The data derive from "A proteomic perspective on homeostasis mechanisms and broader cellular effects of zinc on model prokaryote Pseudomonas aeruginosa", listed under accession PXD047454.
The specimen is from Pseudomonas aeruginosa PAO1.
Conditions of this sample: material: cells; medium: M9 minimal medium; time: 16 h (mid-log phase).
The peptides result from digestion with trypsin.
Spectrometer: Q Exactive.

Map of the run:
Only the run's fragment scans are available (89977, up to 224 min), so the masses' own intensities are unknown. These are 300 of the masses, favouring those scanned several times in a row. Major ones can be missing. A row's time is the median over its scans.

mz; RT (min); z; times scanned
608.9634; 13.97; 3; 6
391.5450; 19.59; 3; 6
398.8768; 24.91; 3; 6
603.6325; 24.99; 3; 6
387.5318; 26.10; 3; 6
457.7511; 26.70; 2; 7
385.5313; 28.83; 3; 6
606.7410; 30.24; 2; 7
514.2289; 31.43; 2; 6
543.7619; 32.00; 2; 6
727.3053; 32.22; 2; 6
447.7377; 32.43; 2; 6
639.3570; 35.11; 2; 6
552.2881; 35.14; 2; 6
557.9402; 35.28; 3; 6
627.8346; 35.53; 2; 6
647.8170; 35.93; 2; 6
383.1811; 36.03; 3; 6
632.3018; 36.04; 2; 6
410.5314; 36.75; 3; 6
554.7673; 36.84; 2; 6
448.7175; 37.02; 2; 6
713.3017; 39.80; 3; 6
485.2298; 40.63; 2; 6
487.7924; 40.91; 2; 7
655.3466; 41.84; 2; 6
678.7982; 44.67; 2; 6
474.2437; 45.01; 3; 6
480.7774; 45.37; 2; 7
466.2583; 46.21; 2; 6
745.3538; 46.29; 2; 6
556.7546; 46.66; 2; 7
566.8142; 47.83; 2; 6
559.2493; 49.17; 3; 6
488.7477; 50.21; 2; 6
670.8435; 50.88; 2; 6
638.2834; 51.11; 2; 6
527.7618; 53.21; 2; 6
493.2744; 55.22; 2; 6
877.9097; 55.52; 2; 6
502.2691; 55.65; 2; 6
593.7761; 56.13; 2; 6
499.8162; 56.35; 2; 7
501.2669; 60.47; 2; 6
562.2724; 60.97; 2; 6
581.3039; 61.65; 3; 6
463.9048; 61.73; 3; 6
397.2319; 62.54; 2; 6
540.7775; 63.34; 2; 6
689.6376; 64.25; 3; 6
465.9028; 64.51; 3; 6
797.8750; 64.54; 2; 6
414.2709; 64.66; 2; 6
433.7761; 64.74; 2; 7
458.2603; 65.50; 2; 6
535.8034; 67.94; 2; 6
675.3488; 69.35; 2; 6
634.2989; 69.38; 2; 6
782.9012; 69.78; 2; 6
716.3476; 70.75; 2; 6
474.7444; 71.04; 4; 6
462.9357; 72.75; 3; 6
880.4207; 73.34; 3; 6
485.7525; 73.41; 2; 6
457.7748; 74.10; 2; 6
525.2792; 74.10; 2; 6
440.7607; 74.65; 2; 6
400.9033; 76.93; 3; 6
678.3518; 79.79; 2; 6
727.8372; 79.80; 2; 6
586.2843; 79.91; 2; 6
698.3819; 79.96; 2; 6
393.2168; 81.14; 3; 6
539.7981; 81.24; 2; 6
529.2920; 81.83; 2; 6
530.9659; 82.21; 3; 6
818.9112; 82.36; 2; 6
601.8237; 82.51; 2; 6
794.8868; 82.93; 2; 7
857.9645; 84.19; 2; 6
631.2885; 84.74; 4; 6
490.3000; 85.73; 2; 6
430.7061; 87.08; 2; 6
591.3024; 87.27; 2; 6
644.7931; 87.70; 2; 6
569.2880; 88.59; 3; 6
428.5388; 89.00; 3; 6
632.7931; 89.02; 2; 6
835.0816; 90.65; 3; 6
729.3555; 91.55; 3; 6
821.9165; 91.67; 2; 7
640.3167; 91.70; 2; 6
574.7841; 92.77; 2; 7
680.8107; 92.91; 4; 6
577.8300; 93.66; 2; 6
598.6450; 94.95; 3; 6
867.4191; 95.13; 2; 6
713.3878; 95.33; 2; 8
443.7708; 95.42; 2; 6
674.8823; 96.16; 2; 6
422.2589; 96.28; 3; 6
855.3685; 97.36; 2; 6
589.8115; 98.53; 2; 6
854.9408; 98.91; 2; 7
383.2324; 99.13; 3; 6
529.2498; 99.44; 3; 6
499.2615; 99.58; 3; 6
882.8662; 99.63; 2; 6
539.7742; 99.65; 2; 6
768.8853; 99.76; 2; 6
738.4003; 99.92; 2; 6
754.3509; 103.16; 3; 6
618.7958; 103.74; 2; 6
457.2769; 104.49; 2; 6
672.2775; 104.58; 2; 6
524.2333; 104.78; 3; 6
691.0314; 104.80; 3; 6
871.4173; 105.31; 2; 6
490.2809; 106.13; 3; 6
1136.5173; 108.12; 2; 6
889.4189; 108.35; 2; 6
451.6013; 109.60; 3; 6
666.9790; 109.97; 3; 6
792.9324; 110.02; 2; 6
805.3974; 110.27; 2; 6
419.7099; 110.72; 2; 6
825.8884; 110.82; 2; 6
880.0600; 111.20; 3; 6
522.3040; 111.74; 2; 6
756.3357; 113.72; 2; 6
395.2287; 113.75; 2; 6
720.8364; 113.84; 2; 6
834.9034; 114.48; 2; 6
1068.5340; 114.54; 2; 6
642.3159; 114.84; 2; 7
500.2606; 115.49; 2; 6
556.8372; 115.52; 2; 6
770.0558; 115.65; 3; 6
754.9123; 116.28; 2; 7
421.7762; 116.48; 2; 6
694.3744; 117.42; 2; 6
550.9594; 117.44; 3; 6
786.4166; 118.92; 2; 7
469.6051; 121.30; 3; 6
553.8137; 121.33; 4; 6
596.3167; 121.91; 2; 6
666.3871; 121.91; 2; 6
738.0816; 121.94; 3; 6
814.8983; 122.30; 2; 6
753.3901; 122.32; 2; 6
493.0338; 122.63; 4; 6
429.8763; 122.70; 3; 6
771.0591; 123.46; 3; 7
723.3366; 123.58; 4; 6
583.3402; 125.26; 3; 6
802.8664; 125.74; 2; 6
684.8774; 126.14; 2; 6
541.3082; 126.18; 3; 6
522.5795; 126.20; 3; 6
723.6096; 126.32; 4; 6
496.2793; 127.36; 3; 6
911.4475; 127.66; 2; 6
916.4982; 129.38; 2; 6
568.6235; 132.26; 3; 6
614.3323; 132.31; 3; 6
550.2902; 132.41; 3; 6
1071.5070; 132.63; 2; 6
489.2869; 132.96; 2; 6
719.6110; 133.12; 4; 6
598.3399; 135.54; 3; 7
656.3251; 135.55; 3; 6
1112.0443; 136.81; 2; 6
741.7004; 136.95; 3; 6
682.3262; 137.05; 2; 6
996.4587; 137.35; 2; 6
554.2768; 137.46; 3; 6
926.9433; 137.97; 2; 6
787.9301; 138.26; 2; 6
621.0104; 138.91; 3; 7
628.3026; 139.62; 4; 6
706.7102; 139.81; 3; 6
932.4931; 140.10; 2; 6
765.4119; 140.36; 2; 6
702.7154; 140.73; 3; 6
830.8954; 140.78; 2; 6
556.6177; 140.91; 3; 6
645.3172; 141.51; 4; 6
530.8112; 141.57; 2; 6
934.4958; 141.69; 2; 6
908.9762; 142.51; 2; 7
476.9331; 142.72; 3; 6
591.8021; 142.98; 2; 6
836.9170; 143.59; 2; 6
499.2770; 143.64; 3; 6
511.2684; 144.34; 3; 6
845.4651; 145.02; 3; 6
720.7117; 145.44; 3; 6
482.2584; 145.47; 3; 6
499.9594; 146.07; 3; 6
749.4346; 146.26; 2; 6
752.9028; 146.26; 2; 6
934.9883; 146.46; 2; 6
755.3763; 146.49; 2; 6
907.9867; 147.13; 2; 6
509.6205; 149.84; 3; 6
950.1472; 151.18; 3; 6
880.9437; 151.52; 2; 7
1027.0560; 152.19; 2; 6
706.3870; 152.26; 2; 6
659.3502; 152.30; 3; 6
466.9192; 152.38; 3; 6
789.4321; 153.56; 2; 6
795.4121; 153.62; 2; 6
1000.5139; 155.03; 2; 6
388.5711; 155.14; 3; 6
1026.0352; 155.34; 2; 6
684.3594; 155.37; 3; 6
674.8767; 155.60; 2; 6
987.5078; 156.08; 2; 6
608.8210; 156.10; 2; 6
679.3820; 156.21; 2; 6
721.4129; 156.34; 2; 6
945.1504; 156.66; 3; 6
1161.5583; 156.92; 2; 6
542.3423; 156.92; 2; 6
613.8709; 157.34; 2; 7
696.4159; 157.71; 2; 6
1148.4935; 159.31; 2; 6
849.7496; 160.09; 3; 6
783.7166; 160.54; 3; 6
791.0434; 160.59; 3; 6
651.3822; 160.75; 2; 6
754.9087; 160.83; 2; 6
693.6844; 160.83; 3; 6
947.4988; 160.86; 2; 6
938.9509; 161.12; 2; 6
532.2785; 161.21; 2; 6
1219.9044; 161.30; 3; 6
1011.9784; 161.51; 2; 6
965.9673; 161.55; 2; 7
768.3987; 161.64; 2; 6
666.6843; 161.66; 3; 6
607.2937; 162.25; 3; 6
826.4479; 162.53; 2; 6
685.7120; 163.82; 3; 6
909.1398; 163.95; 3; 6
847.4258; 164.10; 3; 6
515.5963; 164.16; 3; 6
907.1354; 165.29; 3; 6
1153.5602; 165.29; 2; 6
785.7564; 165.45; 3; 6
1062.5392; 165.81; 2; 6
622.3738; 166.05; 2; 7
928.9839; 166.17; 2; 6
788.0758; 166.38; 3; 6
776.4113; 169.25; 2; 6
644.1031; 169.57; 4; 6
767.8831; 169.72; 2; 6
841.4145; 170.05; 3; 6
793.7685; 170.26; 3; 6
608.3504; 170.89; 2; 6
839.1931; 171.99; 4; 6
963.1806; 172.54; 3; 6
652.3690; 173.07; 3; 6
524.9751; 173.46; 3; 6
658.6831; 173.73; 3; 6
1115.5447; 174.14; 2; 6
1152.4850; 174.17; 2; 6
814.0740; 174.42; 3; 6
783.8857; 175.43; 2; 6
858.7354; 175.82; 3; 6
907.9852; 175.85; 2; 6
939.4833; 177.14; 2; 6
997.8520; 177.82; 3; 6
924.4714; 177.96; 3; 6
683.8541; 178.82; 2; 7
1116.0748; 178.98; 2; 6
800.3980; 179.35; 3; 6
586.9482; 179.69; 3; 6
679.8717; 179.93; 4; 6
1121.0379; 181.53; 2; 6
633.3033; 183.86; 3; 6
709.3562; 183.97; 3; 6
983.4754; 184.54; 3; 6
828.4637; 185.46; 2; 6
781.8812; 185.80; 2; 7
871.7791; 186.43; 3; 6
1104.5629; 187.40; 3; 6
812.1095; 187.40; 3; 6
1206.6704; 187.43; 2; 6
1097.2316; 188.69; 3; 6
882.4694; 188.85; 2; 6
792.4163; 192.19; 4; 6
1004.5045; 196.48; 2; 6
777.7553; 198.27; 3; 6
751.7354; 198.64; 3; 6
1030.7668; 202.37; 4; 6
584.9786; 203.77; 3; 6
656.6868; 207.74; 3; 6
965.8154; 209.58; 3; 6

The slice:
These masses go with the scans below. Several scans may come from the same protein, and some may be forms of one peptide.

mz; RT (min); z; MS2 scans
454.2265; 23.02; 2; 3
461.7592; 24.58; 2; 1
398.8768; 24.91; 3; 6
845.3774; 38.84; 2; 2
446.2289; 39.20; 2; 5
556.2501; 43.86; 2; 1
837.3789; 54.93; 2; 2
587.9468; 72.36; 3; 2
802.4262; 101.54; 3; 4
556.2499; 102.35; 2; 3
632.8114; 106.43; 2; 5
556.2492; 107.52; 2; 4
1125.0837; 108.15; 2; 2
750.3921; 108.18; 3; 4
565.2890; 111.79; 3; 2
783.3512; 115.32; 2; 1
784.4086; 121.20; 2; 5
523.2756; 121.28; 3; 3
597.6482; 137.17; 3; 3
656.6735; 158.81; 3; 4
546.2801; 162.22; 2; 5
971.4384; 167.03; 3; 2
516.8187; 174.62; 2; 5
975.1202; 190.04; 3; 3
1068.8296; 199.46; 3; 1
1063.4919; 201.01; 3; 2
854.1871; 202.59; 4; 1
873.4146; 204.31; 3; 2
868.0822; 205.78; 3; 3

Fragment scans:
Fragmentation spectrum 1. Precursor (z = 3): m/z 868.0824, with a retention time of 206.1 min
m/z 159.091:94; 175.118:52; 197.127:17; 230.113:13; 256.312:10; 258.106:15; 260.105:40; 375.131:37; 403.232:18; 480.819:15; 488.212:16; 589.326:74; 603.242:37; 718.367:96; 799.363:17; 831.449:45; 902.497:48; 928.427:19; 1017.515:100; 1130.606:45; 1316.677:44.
First choice: MQDLDPVETQEWLDALESVLDR (prob. 0.99)
Assigned peaks:
159.091	immonium W
175.118	y1
197.127	internal-PV
230.113	internal-TQ
258.106	internal-QE
260.105	b2
375.131	b3
403.232	y3
488.212	b4
589.326	y5
603.242	b5
718.367	y6
799.363	b7
831.449	y7
902.497	y8
1017.515	y9
1130.606	y10
1316.677	y11

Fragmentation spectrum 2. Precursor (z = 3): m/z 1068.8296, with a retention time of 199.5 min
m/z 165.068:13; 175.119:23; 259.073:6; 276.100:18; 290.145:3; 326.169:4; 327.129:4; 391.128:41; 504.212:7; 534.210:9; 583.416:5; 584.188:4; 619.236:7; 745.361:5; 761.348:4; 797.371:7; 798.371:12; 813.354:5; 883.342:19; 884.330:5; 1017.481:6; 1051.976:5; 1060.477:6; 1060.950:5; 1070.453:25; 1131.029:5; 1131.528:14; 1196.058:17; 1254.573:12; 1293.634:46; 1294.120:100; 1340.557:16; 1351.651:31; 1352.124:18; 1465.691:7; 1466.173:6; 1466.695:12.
First choice: M(ox)QDLDPVETQEWLDALESVLDREGEDR (prob. 0.90)
Assigned peaks:
175.119	y1
259.073	b2-NH3
276.100	b2
290.145	y2
326.169	internal-LDP
327.129	b3-CH4SO
391.128	b3
504.212	b4
619.236	b5
761.348	y6
1131.029	y19^2

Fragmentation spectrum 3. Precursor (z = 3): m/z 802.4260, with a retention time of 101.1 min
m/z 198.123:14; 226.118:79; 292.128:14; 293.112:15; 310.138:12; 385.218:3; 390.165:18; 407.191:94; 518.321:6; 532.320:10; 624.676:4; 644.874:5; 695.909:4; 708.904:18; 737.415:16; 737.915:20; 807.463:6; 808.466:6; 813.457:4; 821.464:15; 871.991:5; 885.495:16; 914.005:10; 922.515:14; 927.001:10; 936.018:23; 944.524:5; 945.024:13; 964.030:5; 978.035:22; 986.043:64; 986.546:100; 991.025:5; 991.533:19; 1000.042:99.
First choice: RVEVNLRPVPGAQGPAQTQPQY (prob. 0.90)
Assigned peaks:
198.123	internal-QP-CO
226.118	internal-QP
292.128	y2-H2O
293.112	y2-NH3
310.138	y2
385.218	b3
390.165	y3-NH3
407.191	y3
532.320	b9^2
644.874	b12^2
708.904	b13^2
737.415	b14^2
737.915	b14^2 M+1
821.464	b16^2
885.495	b17^2
927.001	b18-H2O^2
936.018	b18^2
991.533	b19-NH3^2
1000.042	b19^2

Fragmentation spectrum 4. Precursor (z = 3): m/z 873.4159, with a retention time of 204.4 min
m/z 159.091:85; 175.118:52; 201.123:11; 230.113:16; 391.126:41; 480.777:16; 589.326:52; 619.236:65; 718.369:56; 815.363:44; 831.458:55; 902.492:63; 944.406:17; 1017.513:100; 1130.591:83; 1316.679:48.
Compared with scan 1, the neutral mass is about 16.00 Da heavier. The peaks in common include that scan's y1, y5, y6, y7, y8, y9, y10 and y11. Shifted by that mass: that scan's b3 to 391.126, b5 to 619.236, b7 to 815.363.
First choice: M(ox)QDLDPVETQEWLDALESVLDR (prob. 0.99)
Assigned peaks:
159.091	immonium W
175.118	y1
230.113	internal-TQ
391.126	b3
589.326	y5
619.236	b5
718.369	y6
815.363	b7
831.458	y7
902.492	y8
944.406	b8
1017.513	y9
1130.591	y10
1316.679	y11

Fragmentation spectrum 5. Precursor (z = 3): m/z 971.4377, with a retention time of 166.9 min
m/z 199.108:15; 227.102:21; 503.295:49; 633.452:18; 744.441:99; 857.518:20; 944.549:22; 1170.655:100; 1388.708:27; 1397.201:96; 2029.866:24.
First choice: QKVWC(cam)FMGDGEC(cam)DEPESLGAISLAGR (prob. 0.60)
Assigned peaks:
199.108	internal-EP-CO
227.102	internal-EP
503.295	y5
744.441	y8
857.518	y9
944.549	y10
1170.655	y12

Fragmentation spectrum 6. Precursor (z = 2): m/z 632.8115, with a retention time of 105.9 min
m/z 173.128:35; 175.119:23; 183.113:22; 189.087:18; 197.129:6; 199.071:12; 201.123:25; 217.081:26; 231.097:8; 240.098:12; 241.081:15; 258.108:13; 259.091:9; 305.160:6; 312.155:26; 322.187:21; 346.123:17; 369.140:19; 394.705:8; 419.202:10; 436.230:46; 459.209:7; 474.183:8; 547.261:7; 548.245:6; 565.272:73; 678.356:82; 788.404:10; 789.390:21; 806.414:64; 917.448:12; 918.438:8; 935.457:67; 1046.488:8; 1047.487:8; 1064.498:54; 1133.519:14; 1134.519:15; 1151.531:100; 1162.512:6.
First choice: ISEEQLENFR (prob. 0.99)
Assigned peaks:
173.128	a2
175.119	y1
183.113	b2-H2O
189.087	internal-SE-CO
199.071	internal-SE-H2O
201.123	b2
217.081	internal-SE
231.097	internal-EE-CO
240.098	internal-EQ-H2O
241.081	internal-EE-H2O
258.108	internal-EQ
259.091	internal-EE
305.160	y2-NH3
312.155	b3-H2O
322.187	y2
346.123	internal-SEE
394.705	y6-H2O^2
419.202	y3-NH3
436.230	y3
459.209	b4
474.183	internal-SEEQ
547.261	y4-H2O
548.245	y4-NH3
565.272	y4
678.356	y5
788.404	y6-H2O
789.390	y6-NH3
806.414	y6
917.448	y7-H2O
918.438	y7-NH3
935.457	y7
1046.488	y8-H2O
1047.487	y8-H2O M+1
1064.498	y8
1133.519	y9-H2O
1134.519	y9-H2O M+1
1151.531	y9

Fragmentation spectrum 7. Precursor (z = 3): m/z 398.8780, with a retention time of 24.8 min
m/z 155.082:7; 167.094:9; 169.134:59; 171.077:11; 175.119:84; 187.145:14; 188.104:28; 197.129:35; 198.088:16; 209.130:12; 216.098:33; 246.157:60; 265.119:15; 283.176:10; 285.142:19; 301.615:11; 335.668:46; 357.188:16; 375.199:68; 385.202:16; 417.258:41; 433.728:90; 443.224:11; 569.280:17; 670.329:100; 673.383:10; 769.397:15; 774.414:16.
First choice: NTIPVTH(cam)EAR (prob. 0.90)
Assigned peaks:
169.134	internal-PV-CO
175.119	y1
188.104	y3^2
197.129	internal-PV
198.088	b2-H2O
216.098	b2
246.157	y2
285.142	y4^2
335.668	y5^2
357.188	y3-H2O
375.199	y3
385.202	y6^2
433.728	y7^2
569.280	y4
670.329	y5
769.397	y6

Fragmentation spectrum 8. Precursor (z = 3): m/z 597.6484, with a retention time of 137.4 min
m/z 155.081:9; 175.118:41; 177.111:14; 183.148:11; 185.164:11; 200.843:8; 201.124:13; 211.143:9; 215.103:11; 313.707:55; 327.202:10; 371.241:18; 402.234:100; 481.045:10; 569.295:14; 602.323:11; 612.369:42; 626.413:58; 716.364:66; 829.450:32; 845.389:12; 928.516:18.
First choice: not identified

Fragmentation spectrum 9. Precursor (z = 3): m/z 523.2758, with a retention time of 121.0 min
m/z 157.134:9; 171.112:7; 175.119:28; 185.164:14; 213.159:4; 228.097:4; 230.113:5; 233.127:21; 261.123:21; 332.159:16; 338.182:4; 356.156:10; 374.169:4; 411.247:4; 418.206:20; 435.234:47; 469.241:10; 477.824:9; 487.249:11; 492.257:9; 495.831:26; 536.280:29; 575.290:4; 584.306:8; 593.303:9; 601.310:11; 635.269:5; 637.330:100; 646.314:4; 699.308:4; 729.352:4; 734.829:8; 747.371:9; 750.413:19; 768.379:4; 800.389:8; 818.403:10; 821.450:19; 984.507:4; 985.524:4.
First choice: SGTQLPYAITTPYR (prob. 0.99)
Assigned peaks:
175.119	y1
228.097	b3-H2O
230.113	internal-TQ
233.127	internal-PY-CO
261.123	internal-PY
332.159	internal-PYA
338.182	y2
356.156	b4-H2O
374.169	b4
418.206	y3-NH3
435.234	y3
469.241	b5-H2O
487.249	b5
536.280	y4
584.306	b6
637.330	y5
729.352	b7-H2O
747.371	b7
750.413	y6
800.389	b8-H2O
818.403	b8
821.450	y7
984.507	y8

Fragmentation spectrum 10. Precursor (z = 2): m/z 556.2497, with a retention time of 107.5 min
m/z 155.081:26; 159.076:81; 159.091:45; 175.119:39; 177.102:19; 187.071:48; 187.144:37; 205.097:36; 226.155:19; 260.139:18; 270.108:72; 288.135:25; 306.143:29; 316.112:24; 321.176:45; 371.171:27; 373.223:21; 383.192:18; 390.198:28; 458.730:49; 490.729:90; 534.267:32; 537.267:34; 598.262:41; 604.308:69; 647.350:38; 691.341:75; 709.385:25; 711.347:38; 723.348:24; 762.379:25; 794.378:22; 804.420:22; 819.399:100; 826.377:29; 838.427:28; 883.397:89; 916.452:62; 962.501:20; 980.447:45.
First choice: MPGDLFM(ox)ER (prob. 0.99)
Assigned peaks:
175.119	y1
270.108	internal-PGD
383.192	internal-PGDL
458.730	y8-CH4SO^2
490.729	y8^2
534.267	y4-CH4SO
598.262	y4
647.350	y5-CH4SO
711.347	y5
762.379	y6-CH4SO
819.399	y7-CH4SO
826.377	y6
883.397	y7
916.452	y8-CH4SO
980.447	y8
Probably co-isolated: FGTISPWSSK, 2+, precursor 555.28. Ions: b2 205.097, b3 306.143, y3 321.176, y5 604.308, y6 691.341, y7 804.420

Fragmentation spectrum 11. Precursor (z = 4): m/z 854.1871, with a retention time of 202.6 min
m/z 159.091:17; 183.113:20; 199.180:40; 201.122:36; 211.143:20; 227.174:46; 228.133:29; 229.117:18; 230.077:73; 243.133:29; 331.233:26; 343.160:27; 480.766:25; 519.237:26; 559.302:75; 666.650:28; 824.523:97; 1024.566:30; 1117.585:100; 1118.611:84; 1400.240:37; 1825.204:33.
First choice: LIMPGNITFATDSANIAPSFYAPLNNLANSFK isolated at M+1 (prob. 0.60)
Assigned peaks:
199.180	a2
227.174	b2
559.302	y10^2
1117.585	y10

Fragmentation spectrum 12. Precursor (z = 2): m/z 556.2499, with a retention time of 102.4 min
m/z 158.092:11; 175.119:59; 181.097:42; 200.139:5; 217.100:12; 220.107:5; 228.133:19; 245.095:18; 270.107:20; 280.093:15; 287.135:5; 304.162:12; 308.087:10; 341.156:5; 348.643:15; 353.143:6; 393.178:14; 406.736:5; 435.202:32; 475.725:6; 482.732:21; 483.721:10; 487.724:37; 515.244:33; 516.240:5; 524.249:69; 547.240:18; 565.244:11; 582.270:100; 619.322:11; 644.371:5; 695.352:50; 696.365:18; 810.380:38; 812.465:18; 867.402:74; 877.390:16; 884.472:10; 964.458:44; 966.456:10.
First choice: M(ox)PGDLFMER (prob. 0.99)
Assigned peaks:
158.092	y1-NH3
175.119	y1
181.097	b2-CH4SO
217.100	a2
245.095	b2
270.107	internal-PGD
287.135	y2-NH3
304.162	y2
353.143	b4-CH4SO
435.202	y3
482.732	y8^2
524.249	parent-CH4SO^2
547.240	parent-H2O^2
565.244	y4-NH3
582.270	y4
695.352	y5
810.380	y6
867.402	y7
964.458	y8

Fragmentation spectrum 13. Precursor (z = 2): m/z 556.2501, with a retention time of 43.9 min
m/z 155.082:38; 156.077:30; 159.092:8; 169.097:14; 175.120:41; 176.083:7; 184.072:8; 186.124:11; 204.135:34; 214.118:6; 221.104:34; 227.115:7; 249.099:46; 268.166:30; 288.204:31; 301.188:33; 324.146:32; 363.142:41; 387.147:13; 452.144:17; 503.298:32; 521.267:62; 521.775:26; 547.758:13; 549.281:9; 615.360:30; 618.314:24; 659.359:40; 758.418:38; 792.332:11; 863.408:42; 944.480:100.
First choice: (pyro)-QHNMDLSQR (prob. 0.99)
Assigned peaks:
175.120	y1
221.104	a2
249.099	b2
363.142	b3
503.298	y4
863.408	y7

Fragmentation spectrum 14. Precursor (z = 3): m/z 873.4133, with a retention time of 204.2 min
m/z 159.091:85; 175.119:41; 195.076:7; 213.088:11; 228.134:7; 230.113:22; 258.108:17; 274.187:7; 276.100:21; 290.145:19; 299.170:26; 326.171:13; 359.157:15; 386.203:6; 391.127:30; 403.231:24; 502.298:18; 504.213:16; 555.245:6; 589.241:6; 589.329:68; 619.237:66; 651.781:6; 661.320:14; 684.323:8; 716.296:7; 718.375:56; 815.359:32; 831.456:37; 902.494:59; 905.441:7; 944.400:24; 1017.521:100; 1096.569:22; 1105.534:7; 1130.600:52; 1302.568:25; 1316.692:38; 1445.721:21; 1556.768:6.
The same precursor as scan 4 and at about the same time. The peaks in common include that scan's y1, y5, y6, y7, y8, y9, y10 and y11.
First choice: M(ox)QDLDPVETQEWLDALESVLDR (prob. 0.99)
Assigned peaks:
159.091	immonium W
175.119	y1
213.088	internal-DP
230.113	internal-TQ
258.108	internal-QE
276.100	b2
290.145	y2
326.171	internal-LDP
359.157	internal-ETQ
386.203	y3-NH3
391.127	b3
403.231	y3
502.298	y4
504.213	b4
589.329	y5
619.237	b5
684.323	internal-PVETQE
716.296	b6
718.375	y6
815.359	b7
831.456	y7
902.494	y8
944.400	b8
1017.521	y9
1130.600	y10
1302.568	b11
1316.692	y11
1445.721	y12
1556.768	y13-NH3

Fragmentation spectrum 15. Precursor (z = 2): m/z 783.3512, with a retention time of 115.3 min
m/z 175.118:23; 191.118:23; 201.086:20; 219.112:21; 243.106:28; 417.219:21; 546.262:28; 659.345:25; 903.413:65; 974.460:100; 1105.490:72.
First choice: AFNQMAEDIEQGGR (prob. 0.99)
Assigned peaks:
175.118	y1
191.118	a2
201.086	internal-AE
219.112	b2
243.106	internal-NQ
417.219	y4
546.262	y5
659.345	y6
903.413	y8
974.460	y9
1105.490	y10

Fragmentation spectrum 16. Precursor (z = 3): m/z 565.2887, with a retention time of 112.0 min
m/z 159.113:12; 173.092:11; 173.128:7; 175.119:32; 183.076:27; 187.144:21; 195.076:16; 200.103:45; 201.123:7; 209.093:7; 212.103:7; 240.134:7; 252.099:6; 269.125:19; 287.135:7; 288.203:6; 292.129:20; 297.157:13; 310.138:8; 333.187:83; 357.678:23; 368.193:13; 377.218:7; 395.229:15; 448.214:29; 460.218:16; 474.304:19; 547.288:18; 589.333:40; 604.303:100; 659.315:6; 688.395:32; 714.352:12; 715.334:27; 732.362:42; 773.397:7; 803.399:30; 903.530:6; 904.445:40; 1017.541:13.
First choice: AQSVAGYLTAQGVDGTR (prob. 0.99)
Assigned peaks:
173.092	internal-TA
175.119	y1
183.076	b2-NH3
200.103	b2
269.125	b3-H2O
287.135	b3
292.129	internal-AGY
333.187	y3
357.678	y7-H2O^2
368.193	b4-H2O
448.214	y4
547.288	y5
604.303	y6
659.315	b7-H2O
714.352	y7-H2O
715.334	y7-NH3
732.362	y7
803.399	y8
904.445	y9

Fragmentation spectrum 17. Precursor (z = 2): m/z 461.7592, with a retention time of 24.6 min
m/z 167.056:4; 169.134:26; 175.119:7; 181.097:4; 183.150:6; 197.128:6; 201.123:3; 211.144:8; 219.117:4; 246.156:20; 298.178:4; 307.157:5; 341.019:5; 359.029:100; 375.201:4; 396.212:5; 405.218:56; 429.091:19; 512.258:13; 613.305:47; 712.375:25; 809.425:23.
Against scan 7, the neutral mass is about 272.11 Da lighter. The peaks in common include scan 7's y1, y2 and y3.
First choice: IPVTHEAR (prob. 0.99)
Assigned peaks:
169.134	internal-PV-CO
175.119	y1
183.150	a2
197.128	internal-PV
201.123	internal-VT
211.144	b2
246.156	y2
298.178	internal-PVT
307.157	y5^2
375.201	y3
396.212	y7-H2O^2
405.218	y7^2
512.258	y4
613.305	y5
712.375	y6
809.425	y7

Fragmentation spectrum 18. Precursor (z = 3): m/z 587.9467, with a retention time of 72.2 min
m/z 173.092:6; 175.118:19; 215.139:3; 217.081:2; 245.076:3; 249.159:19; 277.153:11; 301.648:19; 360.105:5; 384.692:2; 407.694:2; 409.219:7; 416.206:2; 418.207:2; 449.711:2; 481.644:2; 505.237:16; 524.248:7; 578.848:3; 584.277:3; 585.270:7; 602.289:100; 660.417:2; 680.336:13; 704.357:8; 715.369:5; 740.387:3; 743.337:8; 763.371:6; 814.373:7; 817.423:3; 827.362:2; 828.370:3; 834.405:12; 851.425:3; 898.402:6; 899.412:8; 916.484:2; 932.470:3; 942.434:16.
First choice: no reliable match

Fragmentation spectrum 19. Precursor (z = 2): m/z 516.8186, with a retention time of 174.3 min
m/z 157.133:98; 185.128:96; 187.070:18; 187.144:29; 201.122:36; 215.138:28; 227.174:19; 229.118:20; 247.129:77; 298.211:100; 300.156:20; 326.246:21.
First choice: unidentified

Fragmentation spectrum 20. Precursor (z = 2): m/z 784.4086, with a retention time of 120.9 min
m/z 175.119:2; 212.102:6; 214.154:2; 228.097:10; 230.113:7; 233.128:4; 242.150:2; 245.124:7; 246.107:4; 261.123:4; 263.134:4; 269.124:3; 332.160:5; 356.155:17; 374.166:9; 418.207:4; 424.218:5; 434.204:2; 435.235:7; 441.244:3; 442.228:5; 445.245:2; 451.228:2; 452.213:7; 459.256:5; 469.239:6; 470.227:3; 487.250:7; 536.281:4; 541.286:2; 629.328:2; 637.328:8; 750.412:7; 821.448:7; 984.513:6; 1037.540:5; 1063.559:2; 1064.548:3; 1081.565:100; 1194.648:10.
The same neutral mass as scan 9, at another charge and at about the same time. The peaks in common include that scan's b5, y1, y3, y4, y5, y6, y7 and y8.
First choice: SGTQLPYAITTPYR (prob. 0.99)
Assigned peaks:
175.119	y1
212.102	internal-TQ-H2O
214.154	internal-QL-CO
228.097	b3-H2O
230.113	internal-TQ
233.128	internal-PY-CO
242.150	internal-QL
246.107	b3
261.123	internal-PY
332.160	internal-PYA
356.155	b4-H2O
374.166	b4
418.207	y3-NH3
435.235	y3
445.245	internal-LPYA
459.256	a5
469.239	b5-H2O
470.227	b5-NH3
487.250	b5
536.281	y4
541.286	y9^2
637.328	y5
750.412	y6
821.448	y7
984.513	y8
1063.559	y9-H2O
1081.565	y9
1194.648	y10

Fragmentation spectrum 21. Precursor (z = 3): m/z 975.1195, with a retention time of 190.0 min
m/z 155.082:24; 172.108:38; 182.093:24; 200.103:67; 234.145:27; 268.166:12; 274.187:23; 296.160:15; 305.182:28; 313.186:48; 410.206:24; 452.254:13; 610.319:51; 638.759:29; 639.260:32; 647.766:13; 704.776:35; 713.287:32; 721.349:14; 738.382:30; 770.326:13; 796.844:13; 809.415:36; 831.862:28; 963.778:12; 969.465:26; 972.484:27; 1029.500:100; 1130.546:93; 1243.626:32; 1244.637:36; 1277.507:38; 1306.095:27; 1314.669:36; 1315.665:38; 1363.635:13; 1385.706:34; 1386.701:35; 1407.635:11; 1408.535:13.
First choice: unidentified

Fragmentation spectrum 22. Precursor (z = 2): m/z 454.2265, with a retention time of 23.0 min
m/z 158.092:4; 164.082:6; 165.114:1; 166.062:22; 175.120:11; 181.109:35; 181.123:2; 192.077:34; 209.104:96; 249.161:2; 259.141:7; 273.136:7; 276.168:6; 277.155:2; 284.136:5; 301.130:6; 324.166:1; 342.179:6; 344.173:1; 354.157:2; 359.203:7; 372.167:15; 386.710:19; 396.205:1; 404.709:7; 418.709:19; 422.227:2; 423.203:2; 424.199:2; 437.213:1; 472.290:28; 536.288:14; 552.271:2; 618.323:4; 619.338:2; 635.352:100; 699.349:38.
First choice: AHYLM(ox)TR (prob. 0.99)
Assigned peaks:
158.092	y1-NH3
175.120	y1
181.109	a2
209.104	b2
249.161	internal-YL-CO
259.141	y2-NH3
273.136	internal-HY-CO
276.168	y2
277.155	internal-YL
301.130	internal-HY
344.173	a3
354.157	b3-H2O
359.203	y3-CH4SO
372.167	b3
386.710	y6-CH4SO^2
418.709	y6^2
422.227	parent-CH4SO^2
423.203	y3
472.290	y4-CH4SO
536.288	y4
635.352	y5-CH4SO
699.349	y5

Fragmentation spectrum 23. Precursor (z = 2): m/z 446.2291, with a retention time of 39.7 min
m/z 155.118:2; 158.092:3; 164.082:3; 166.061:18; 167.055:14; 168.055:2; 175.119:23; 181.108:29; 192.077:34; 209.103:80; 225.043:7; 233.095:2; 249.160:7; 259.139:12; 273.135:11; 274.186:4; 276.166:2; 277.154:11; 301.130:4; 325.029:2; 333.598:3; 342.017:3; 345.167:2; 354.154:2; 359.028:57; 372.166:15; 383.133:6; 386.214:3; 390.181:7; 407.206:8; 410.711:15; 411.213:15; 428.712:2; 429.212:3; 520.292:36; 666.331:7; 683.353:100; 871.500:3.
Relative to scan 22, the neutral mass is about 15.99 Da lighter. Recurring here: that scan's b2, b3, y1 and y2. Moved by the same mass, divided by the ion's charge: scan 22's y3 to 407.206, y4 to 520.292, y5 to 683.353, y6^2 to 410.711.
First choice: AHYLMTR (prob. 0.99)
Assigned peaks:
158.092	y1-NH3
175.119	y1
181.108	a2
209.103	b2
233.095	internal-MT
249.160	internal-YL-CO
259.139	y2-NH3
273.135	internal-HY-CO
276.166	y2
277.154	internal-YL
301.130	internal-HY
354.154	b3-H2O
372.166	b3
390.181	y3-NH3
407.206	y3
410.711	y6^2
411.213	y6^2 M+1
520.292	y4
666.331	y5-NH3
683.353	y5

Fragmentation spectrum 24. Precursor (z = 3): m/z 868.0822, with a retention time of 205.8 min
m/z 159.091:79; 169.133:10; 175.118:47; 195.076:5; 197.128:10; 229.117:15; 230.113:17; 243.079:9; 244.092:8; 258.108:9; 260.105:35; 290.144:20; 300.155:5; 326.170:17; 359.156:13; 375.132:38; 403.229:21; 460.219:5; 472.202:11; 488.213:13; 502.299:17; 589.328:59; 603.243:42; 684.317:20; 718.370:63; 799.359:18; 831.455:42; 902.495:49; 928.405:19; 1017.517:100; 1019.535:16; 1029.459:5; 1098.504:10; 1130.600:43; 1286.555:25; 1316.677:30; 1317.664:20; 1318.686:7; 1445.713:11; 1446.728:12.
Same precursor as scan 1 and at about the same time. Shared peaks include scan 1's y3, y5, y6, y7, y8, y9, y10 and y11.
First choice: MQDLDPVETQEWLDALESVLDR (prob. 0.99)
Assigned peaks:
159.091	immonium W
169.133	internal-PV-CO
175.118	y1
197.128	internal-PV
229.117	internal-DL
230.113	internal-TQ
243.079	b2-NH3
244.092	internal-QD
258.108	internal-QE
260.105	b2
290.144	y2
300.155	internal-LDA
326.170	internal-LDP
359.156	internal-ETQ
375.132	b3
403.229	y3
460.219	a4
472.202	internal-QDLD
488.213	b4
502.299	y4
589.328	y5
603.243	b5
684.317	internal-PVETQE
718.370	y6
799.359	b7
831.455	y7
902.495	y8
928.405	b8
1017.517	y9
1029.459	b9
1130.600	y10
1286.555	b11
1316.677	y11
1445.713	y12
1446.728	y12 M+1

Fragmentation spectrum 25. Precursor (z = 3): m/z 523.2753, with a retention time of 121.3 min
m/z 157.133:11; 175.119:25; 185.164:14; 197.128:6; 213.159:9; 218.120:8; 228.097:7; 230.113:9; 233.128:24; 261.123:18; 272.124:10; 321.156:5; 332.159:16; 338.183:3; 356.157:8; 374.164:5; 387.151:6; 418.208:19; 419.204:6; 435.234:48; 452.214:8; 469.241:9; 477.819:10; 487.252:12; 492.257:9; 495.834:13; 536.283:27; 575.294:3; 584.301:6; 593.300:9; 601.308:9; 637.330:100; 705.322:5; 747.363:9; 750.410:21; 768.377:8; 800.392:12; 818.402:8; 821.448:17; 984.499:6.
Same neutral mass as scan 20, at another charge and at about the same time. Recurring here: that scan's b5, y1, y3, y4, y5, y6, y7 and y8.
First choice: SGTQLPYAITTPYR (prob. 0.99)
Assigned peaks:
175.119	y1
218.120	y3^2
228.097	b3-H2O
230.113	internal-TQ
233.128	internal-PY-CO
261.123	internal-PY
321.156	y2-NH3
332.159	internal-PYA
338.183	y2
356.157	b4-H2O
374.164	b4
418.208	y3-NH3
435.234	y3
469.241	b5-H2O
487.252	b5
536.283	y4
584.301	b6
637.330	y5
747.363	b7
750.410	y6
800.392	b8-H2O
818.402	b8
821.448	y7
984.499	y8

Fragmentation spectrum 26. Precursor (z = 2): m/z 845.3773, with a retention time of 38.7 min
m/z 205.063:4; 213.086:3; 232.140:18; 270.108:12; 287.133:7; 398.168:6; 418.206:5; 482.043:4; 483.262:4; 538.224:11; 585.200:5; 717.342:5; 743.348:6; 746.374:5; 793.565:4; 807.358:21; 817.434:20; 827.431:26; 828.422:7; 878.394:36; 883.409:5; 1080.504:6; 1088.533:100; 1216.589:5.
First choice: GM(ox)GPDQPIASNSTADGR (prob. 0.90)
Assigned peaks:
205.063	b2
213.086	internal-PD
232.140	y2
270.108	internal-GPD
398.168	internal-GPDQ
418.206	y4
538.224	b6-CH4SO
585.200	b6-NH3
743.348	y15^2
807.358	y8
878.394	y9
1088.533	y11
1216.589	y12

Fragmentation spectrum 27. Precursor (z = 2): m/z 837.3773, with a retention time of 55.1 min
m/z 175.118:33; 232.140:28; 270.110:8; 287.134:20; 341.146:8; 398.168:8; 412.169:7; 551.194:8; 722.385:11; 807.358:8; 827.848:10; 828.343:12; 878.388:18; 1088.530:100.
Against scan 26, this peptide measures about 16.00 Da lighter. Shared peaks include that scan's y2, y8, y9 and y11.
First choice: GMGPDQPIASNSTADGR (prob. 0.90)
Assigned peaks:
175.118	y1
232.140	y2
270.110	internal-GPD
341.146	internal-PDQ
398.168	internal-GPDQ
807.358	y8
878.388	y9
1088.530	y11

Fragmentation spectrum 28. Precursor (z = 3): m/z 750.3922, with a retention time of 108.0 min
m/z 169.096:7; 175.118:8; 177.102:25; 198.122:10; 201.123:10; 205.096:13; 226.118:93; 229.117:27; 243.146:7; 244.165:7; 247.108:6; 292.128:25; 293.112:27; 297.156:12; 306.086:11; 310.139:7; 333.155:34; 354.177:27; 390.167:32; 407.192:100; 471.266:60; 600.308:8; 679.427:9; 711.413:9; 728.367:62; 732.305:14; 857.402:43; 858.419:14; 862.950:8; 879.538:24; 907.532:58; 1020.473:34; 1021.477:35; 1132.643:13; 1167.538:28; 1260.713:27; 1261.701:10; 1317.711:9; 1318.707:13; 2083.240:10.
Compared with scan 3, this peptide measures about 156.10 Da lighter. The peaks in common include scan 3's y2 and y3. Moved by the same mass: scan 3's b3 to 229.117 (b2 here).
First choice: VEVNLRPVPGAQGPAQTQPQY (prob. 0.90)
Assigned peaks:
201.123	a2
226.118	internal-PGA
229.117	b2
292.128	y2-H2O
293.112	y2-NH3
297.156	internal-PAQ
310.139	y2
354.177	internal-QPQ
390.167	y3-NH3
407.192	y3
711.413	b6
879.538	a8
907.532	b8
1132.643	b11
1260.713	b12
1317.711	b13
1318.707	b13 M+1
Probably co-isolated: GFQFYEGAEPAQR, 2+, precursor 750.35. Ions: y1 175.118, b2 205.096, b3 333.155, y4 471.266, y5 600.308, y7 728.367, y9 1020.473, y10 1167.538

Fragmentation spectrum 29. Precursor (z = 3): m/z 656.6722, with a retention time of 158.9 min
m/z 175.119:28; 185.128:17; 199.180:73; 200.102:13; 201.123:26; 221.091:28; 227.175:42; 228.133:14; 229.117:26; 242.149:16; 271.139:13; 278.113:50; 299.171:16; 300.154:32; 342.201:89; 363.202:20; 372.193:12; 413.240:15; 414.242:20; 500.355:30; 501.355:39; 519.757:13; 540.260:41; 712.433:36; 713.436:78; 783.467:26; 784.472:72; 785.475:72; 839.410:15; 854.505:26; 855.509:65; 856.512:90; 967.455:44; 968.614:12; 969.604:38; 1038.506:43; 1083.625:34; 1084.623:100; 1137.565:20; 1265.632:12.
First choice: YGGLGALAGAVAGAAIDHNNR (prob. 0.90)
Assigned peaks:
175.119	y1
200.102	internal-AGA
221.091	b2
228.133	internal-GGL
242.149	internal-LGA
271.139	internal-AGAA
278.113	b3
299.171	internal-GLGA
300.154	internal-AID
519.757	y10^2
540.260	y4
839.410	y7
1038.506	y10
1137.565	y11
1265.632	y13

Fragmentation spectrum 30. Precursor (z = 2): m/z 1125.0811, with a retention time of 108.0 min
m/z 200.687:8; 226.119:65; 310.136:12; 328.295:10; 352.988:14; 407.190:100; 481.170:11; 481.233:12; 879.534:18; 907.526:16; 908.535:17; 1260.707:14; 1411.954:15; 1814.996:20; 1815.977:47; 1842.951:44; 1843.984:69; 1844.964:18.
Same neutral mass as scan 28, in a different charge state and at about the same time. The peaks in common include that scan's b8, b12, y2 and y3.
First choice: VEVNLRPVPGAQGPAQTQPQY (prob. 0.60)
Assigned peaks:
310.136	y2
407.190	y3
879.534	a8
907.526	b8
908.535	b8 M+1
1260.707	b12
1842.951	b18

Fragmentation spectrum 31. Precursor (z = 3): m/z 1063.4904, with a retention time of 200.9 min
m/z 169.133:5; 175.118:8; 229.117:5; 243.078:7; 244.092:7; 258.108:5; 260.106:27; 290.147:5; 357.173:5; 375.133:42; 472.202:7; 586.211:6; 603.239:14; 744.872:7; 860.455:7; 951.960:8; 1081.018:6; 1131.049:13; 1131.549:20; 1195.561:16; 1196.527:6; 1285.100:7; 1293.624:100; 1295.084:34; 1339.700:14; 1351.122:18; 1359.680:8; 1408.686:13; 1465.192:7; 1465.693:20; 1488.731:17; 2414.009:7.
Relative to scan 2, the neutral mass is about 16.02 Da lighter. The peaks in common include that scan's y1, y2 and y19^2.
First choice: MQDLDPVETQEWLDALESVLDREGEDR (prob. 0.90)
Assigned peaks:
175.118	y1
229.117	internal-DL
243.078	b2-NH3
244.092	internal-QD
258.108	internal-QE
260.106	b2
290.147	y2
375.133	b3
472.202	internal-QDLD
586.211	b5-NH3
603.239	b5
744.872	y13^2
951.960	y16^2
1131.049	y19^2
1131.549	y19^2 M+1
1195.561	y20^2
1285.100	y22-NH3^2
1293.624	y22^2
1351.122	y23^2
1465.192	y25^2
1465.693	y25^2 M+1
1488.731	y13

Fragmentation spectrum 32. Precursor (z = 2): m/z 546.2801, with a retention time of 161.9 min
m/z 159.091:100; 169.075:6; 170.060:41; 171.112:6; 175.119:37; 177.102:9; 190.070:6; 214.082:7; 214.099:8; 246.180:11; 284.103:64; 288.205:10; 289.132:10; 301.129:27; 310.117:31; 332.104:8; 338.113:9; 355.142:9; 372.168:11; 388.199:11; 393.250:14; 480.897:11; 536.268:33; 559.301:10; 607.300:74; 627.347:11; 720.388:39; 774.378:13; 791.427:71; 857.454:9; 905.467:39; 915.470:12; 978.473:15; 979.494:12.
First choice: WNALAMVMR (prob. 0.99)
Assigned peaks:
159.091	immonium W
175.119	y1
284.103	b2-NH3
289.132	y2-NH3
301.129	b2
355.142	b3-NH3
372.168	b3
388.199	y3-NH3
536.268	y4
607.300	y5
720.388	y6
791.427	y7
905.467	y8

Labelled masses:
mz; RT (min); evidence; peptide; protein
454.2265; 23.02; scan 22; AHYLM(ox)TR; aceE
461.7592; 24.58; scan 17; IPVTHEAR; aceE
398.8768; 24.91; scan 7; NTIPVTH(cam)EAR; aceE
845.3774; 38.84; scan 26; GM(ox)GPDQPIASNSTADGR; OmpA-like domain-containing protein (Q9I5A7)
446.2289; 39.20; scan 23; AHYLMTR; aceE
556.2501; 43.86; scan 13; (pyro)-QHNMDLSQR; OmpA-like domain-containing protein (Q9I5A7)
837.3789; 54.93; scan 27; GMGPDQPIASNSTADGR; OmpA-like domain-containing protein (Q9I5A7)
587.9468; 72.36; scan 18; unknown; -
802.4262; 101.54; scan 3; RVEVNLRPVPGAQGPAQTQPQY; OmpA-like domain-containing protein (Q9I5A7)
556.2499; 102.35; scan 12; M(ox)PGDLFMER; aceE
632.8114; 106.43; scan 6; ISEEQLENFR; aceE
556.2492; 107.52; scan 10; MPGDLFM(ox)ER; aceE
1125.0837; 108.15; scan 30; VEVNLRPVPGAQGPAQTQPQY (uncertain); OmpA-like domain-containing protein (Q9I5A7), if the peptide is right
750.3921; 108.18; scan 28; VEVNLRPVPGAQGPAQTQPQY; OmpA-like domain-containing protein (Q9I5A7)
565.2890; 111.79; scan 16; AQSVAGYLTAQGVDGTR; OmpA-like domain-containing protein (Q9I5A7)
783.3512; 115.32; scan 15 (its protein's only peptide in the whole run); AFNQMAEDIEQGGR; amgS (rests on one peptide)
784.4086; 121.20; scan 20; SGTQLPYAITTPYR; aceE
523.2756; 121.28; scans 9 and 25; SGTQLPYAITTPYR; aceE
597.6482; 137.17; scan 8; unknown; -
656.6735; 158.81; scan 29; YGGLGALAGAVAGAAIDHNNR; OmpA-like domain-containing protein (Q9I5A7)
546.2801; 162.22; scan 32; WNALAMVMR; aceE
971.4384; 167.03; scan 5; QKVWC(cam)FMGDGEC(cam)DEPESLGAISLAGR (uncertain); aceE, if the peptide is right
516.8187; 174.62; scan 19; unknown; -
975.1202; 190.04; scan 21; unknown; -
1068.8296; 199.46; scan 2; M(ox)QDLDPVETQEWLDALESVLDREGEDR; aceE
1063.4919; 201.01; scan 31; MQDLDPVETQEWLDALESVLDREGEDR; aceE
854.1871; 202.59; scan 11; LIMPGNITFATDSANIAPSFYAPLNNLANSFK isolated at M+1 (uncertain); OmpA-like domain-containing protein (Q9I5A7), if the peptide is right
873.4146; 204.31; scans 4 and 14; M(ox)QDLDPVETQEWLDALESVLDR; aceE
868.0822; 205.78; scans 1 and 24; MQDLDPVETQEWLDALESVLDR; aceE

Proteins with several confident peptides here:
- Scans 1, 2, 4, 6, 7, 9, 10, 12, 14, 17, 20, 22, 23, 24, 25, 31 and 32: 9 peptides of Pyruvate dehydrogenase E1 component (aceE, Q59637). These scans cover residues 1-34, 42-74, 82-90 and 152-161 of its 882 residues. Scan 5 may belong here too.
- Scans 3, 13, 16, 26, 27, 28 and 29: 6 peptides of OmpA-like domain-containing protein (PA0833, Q9I5A7). These scans cover residues 44-64, 164-172, 174-190, 195-211 and 216-237 of its 237 residues. Scans 11 and 30 may belong here too.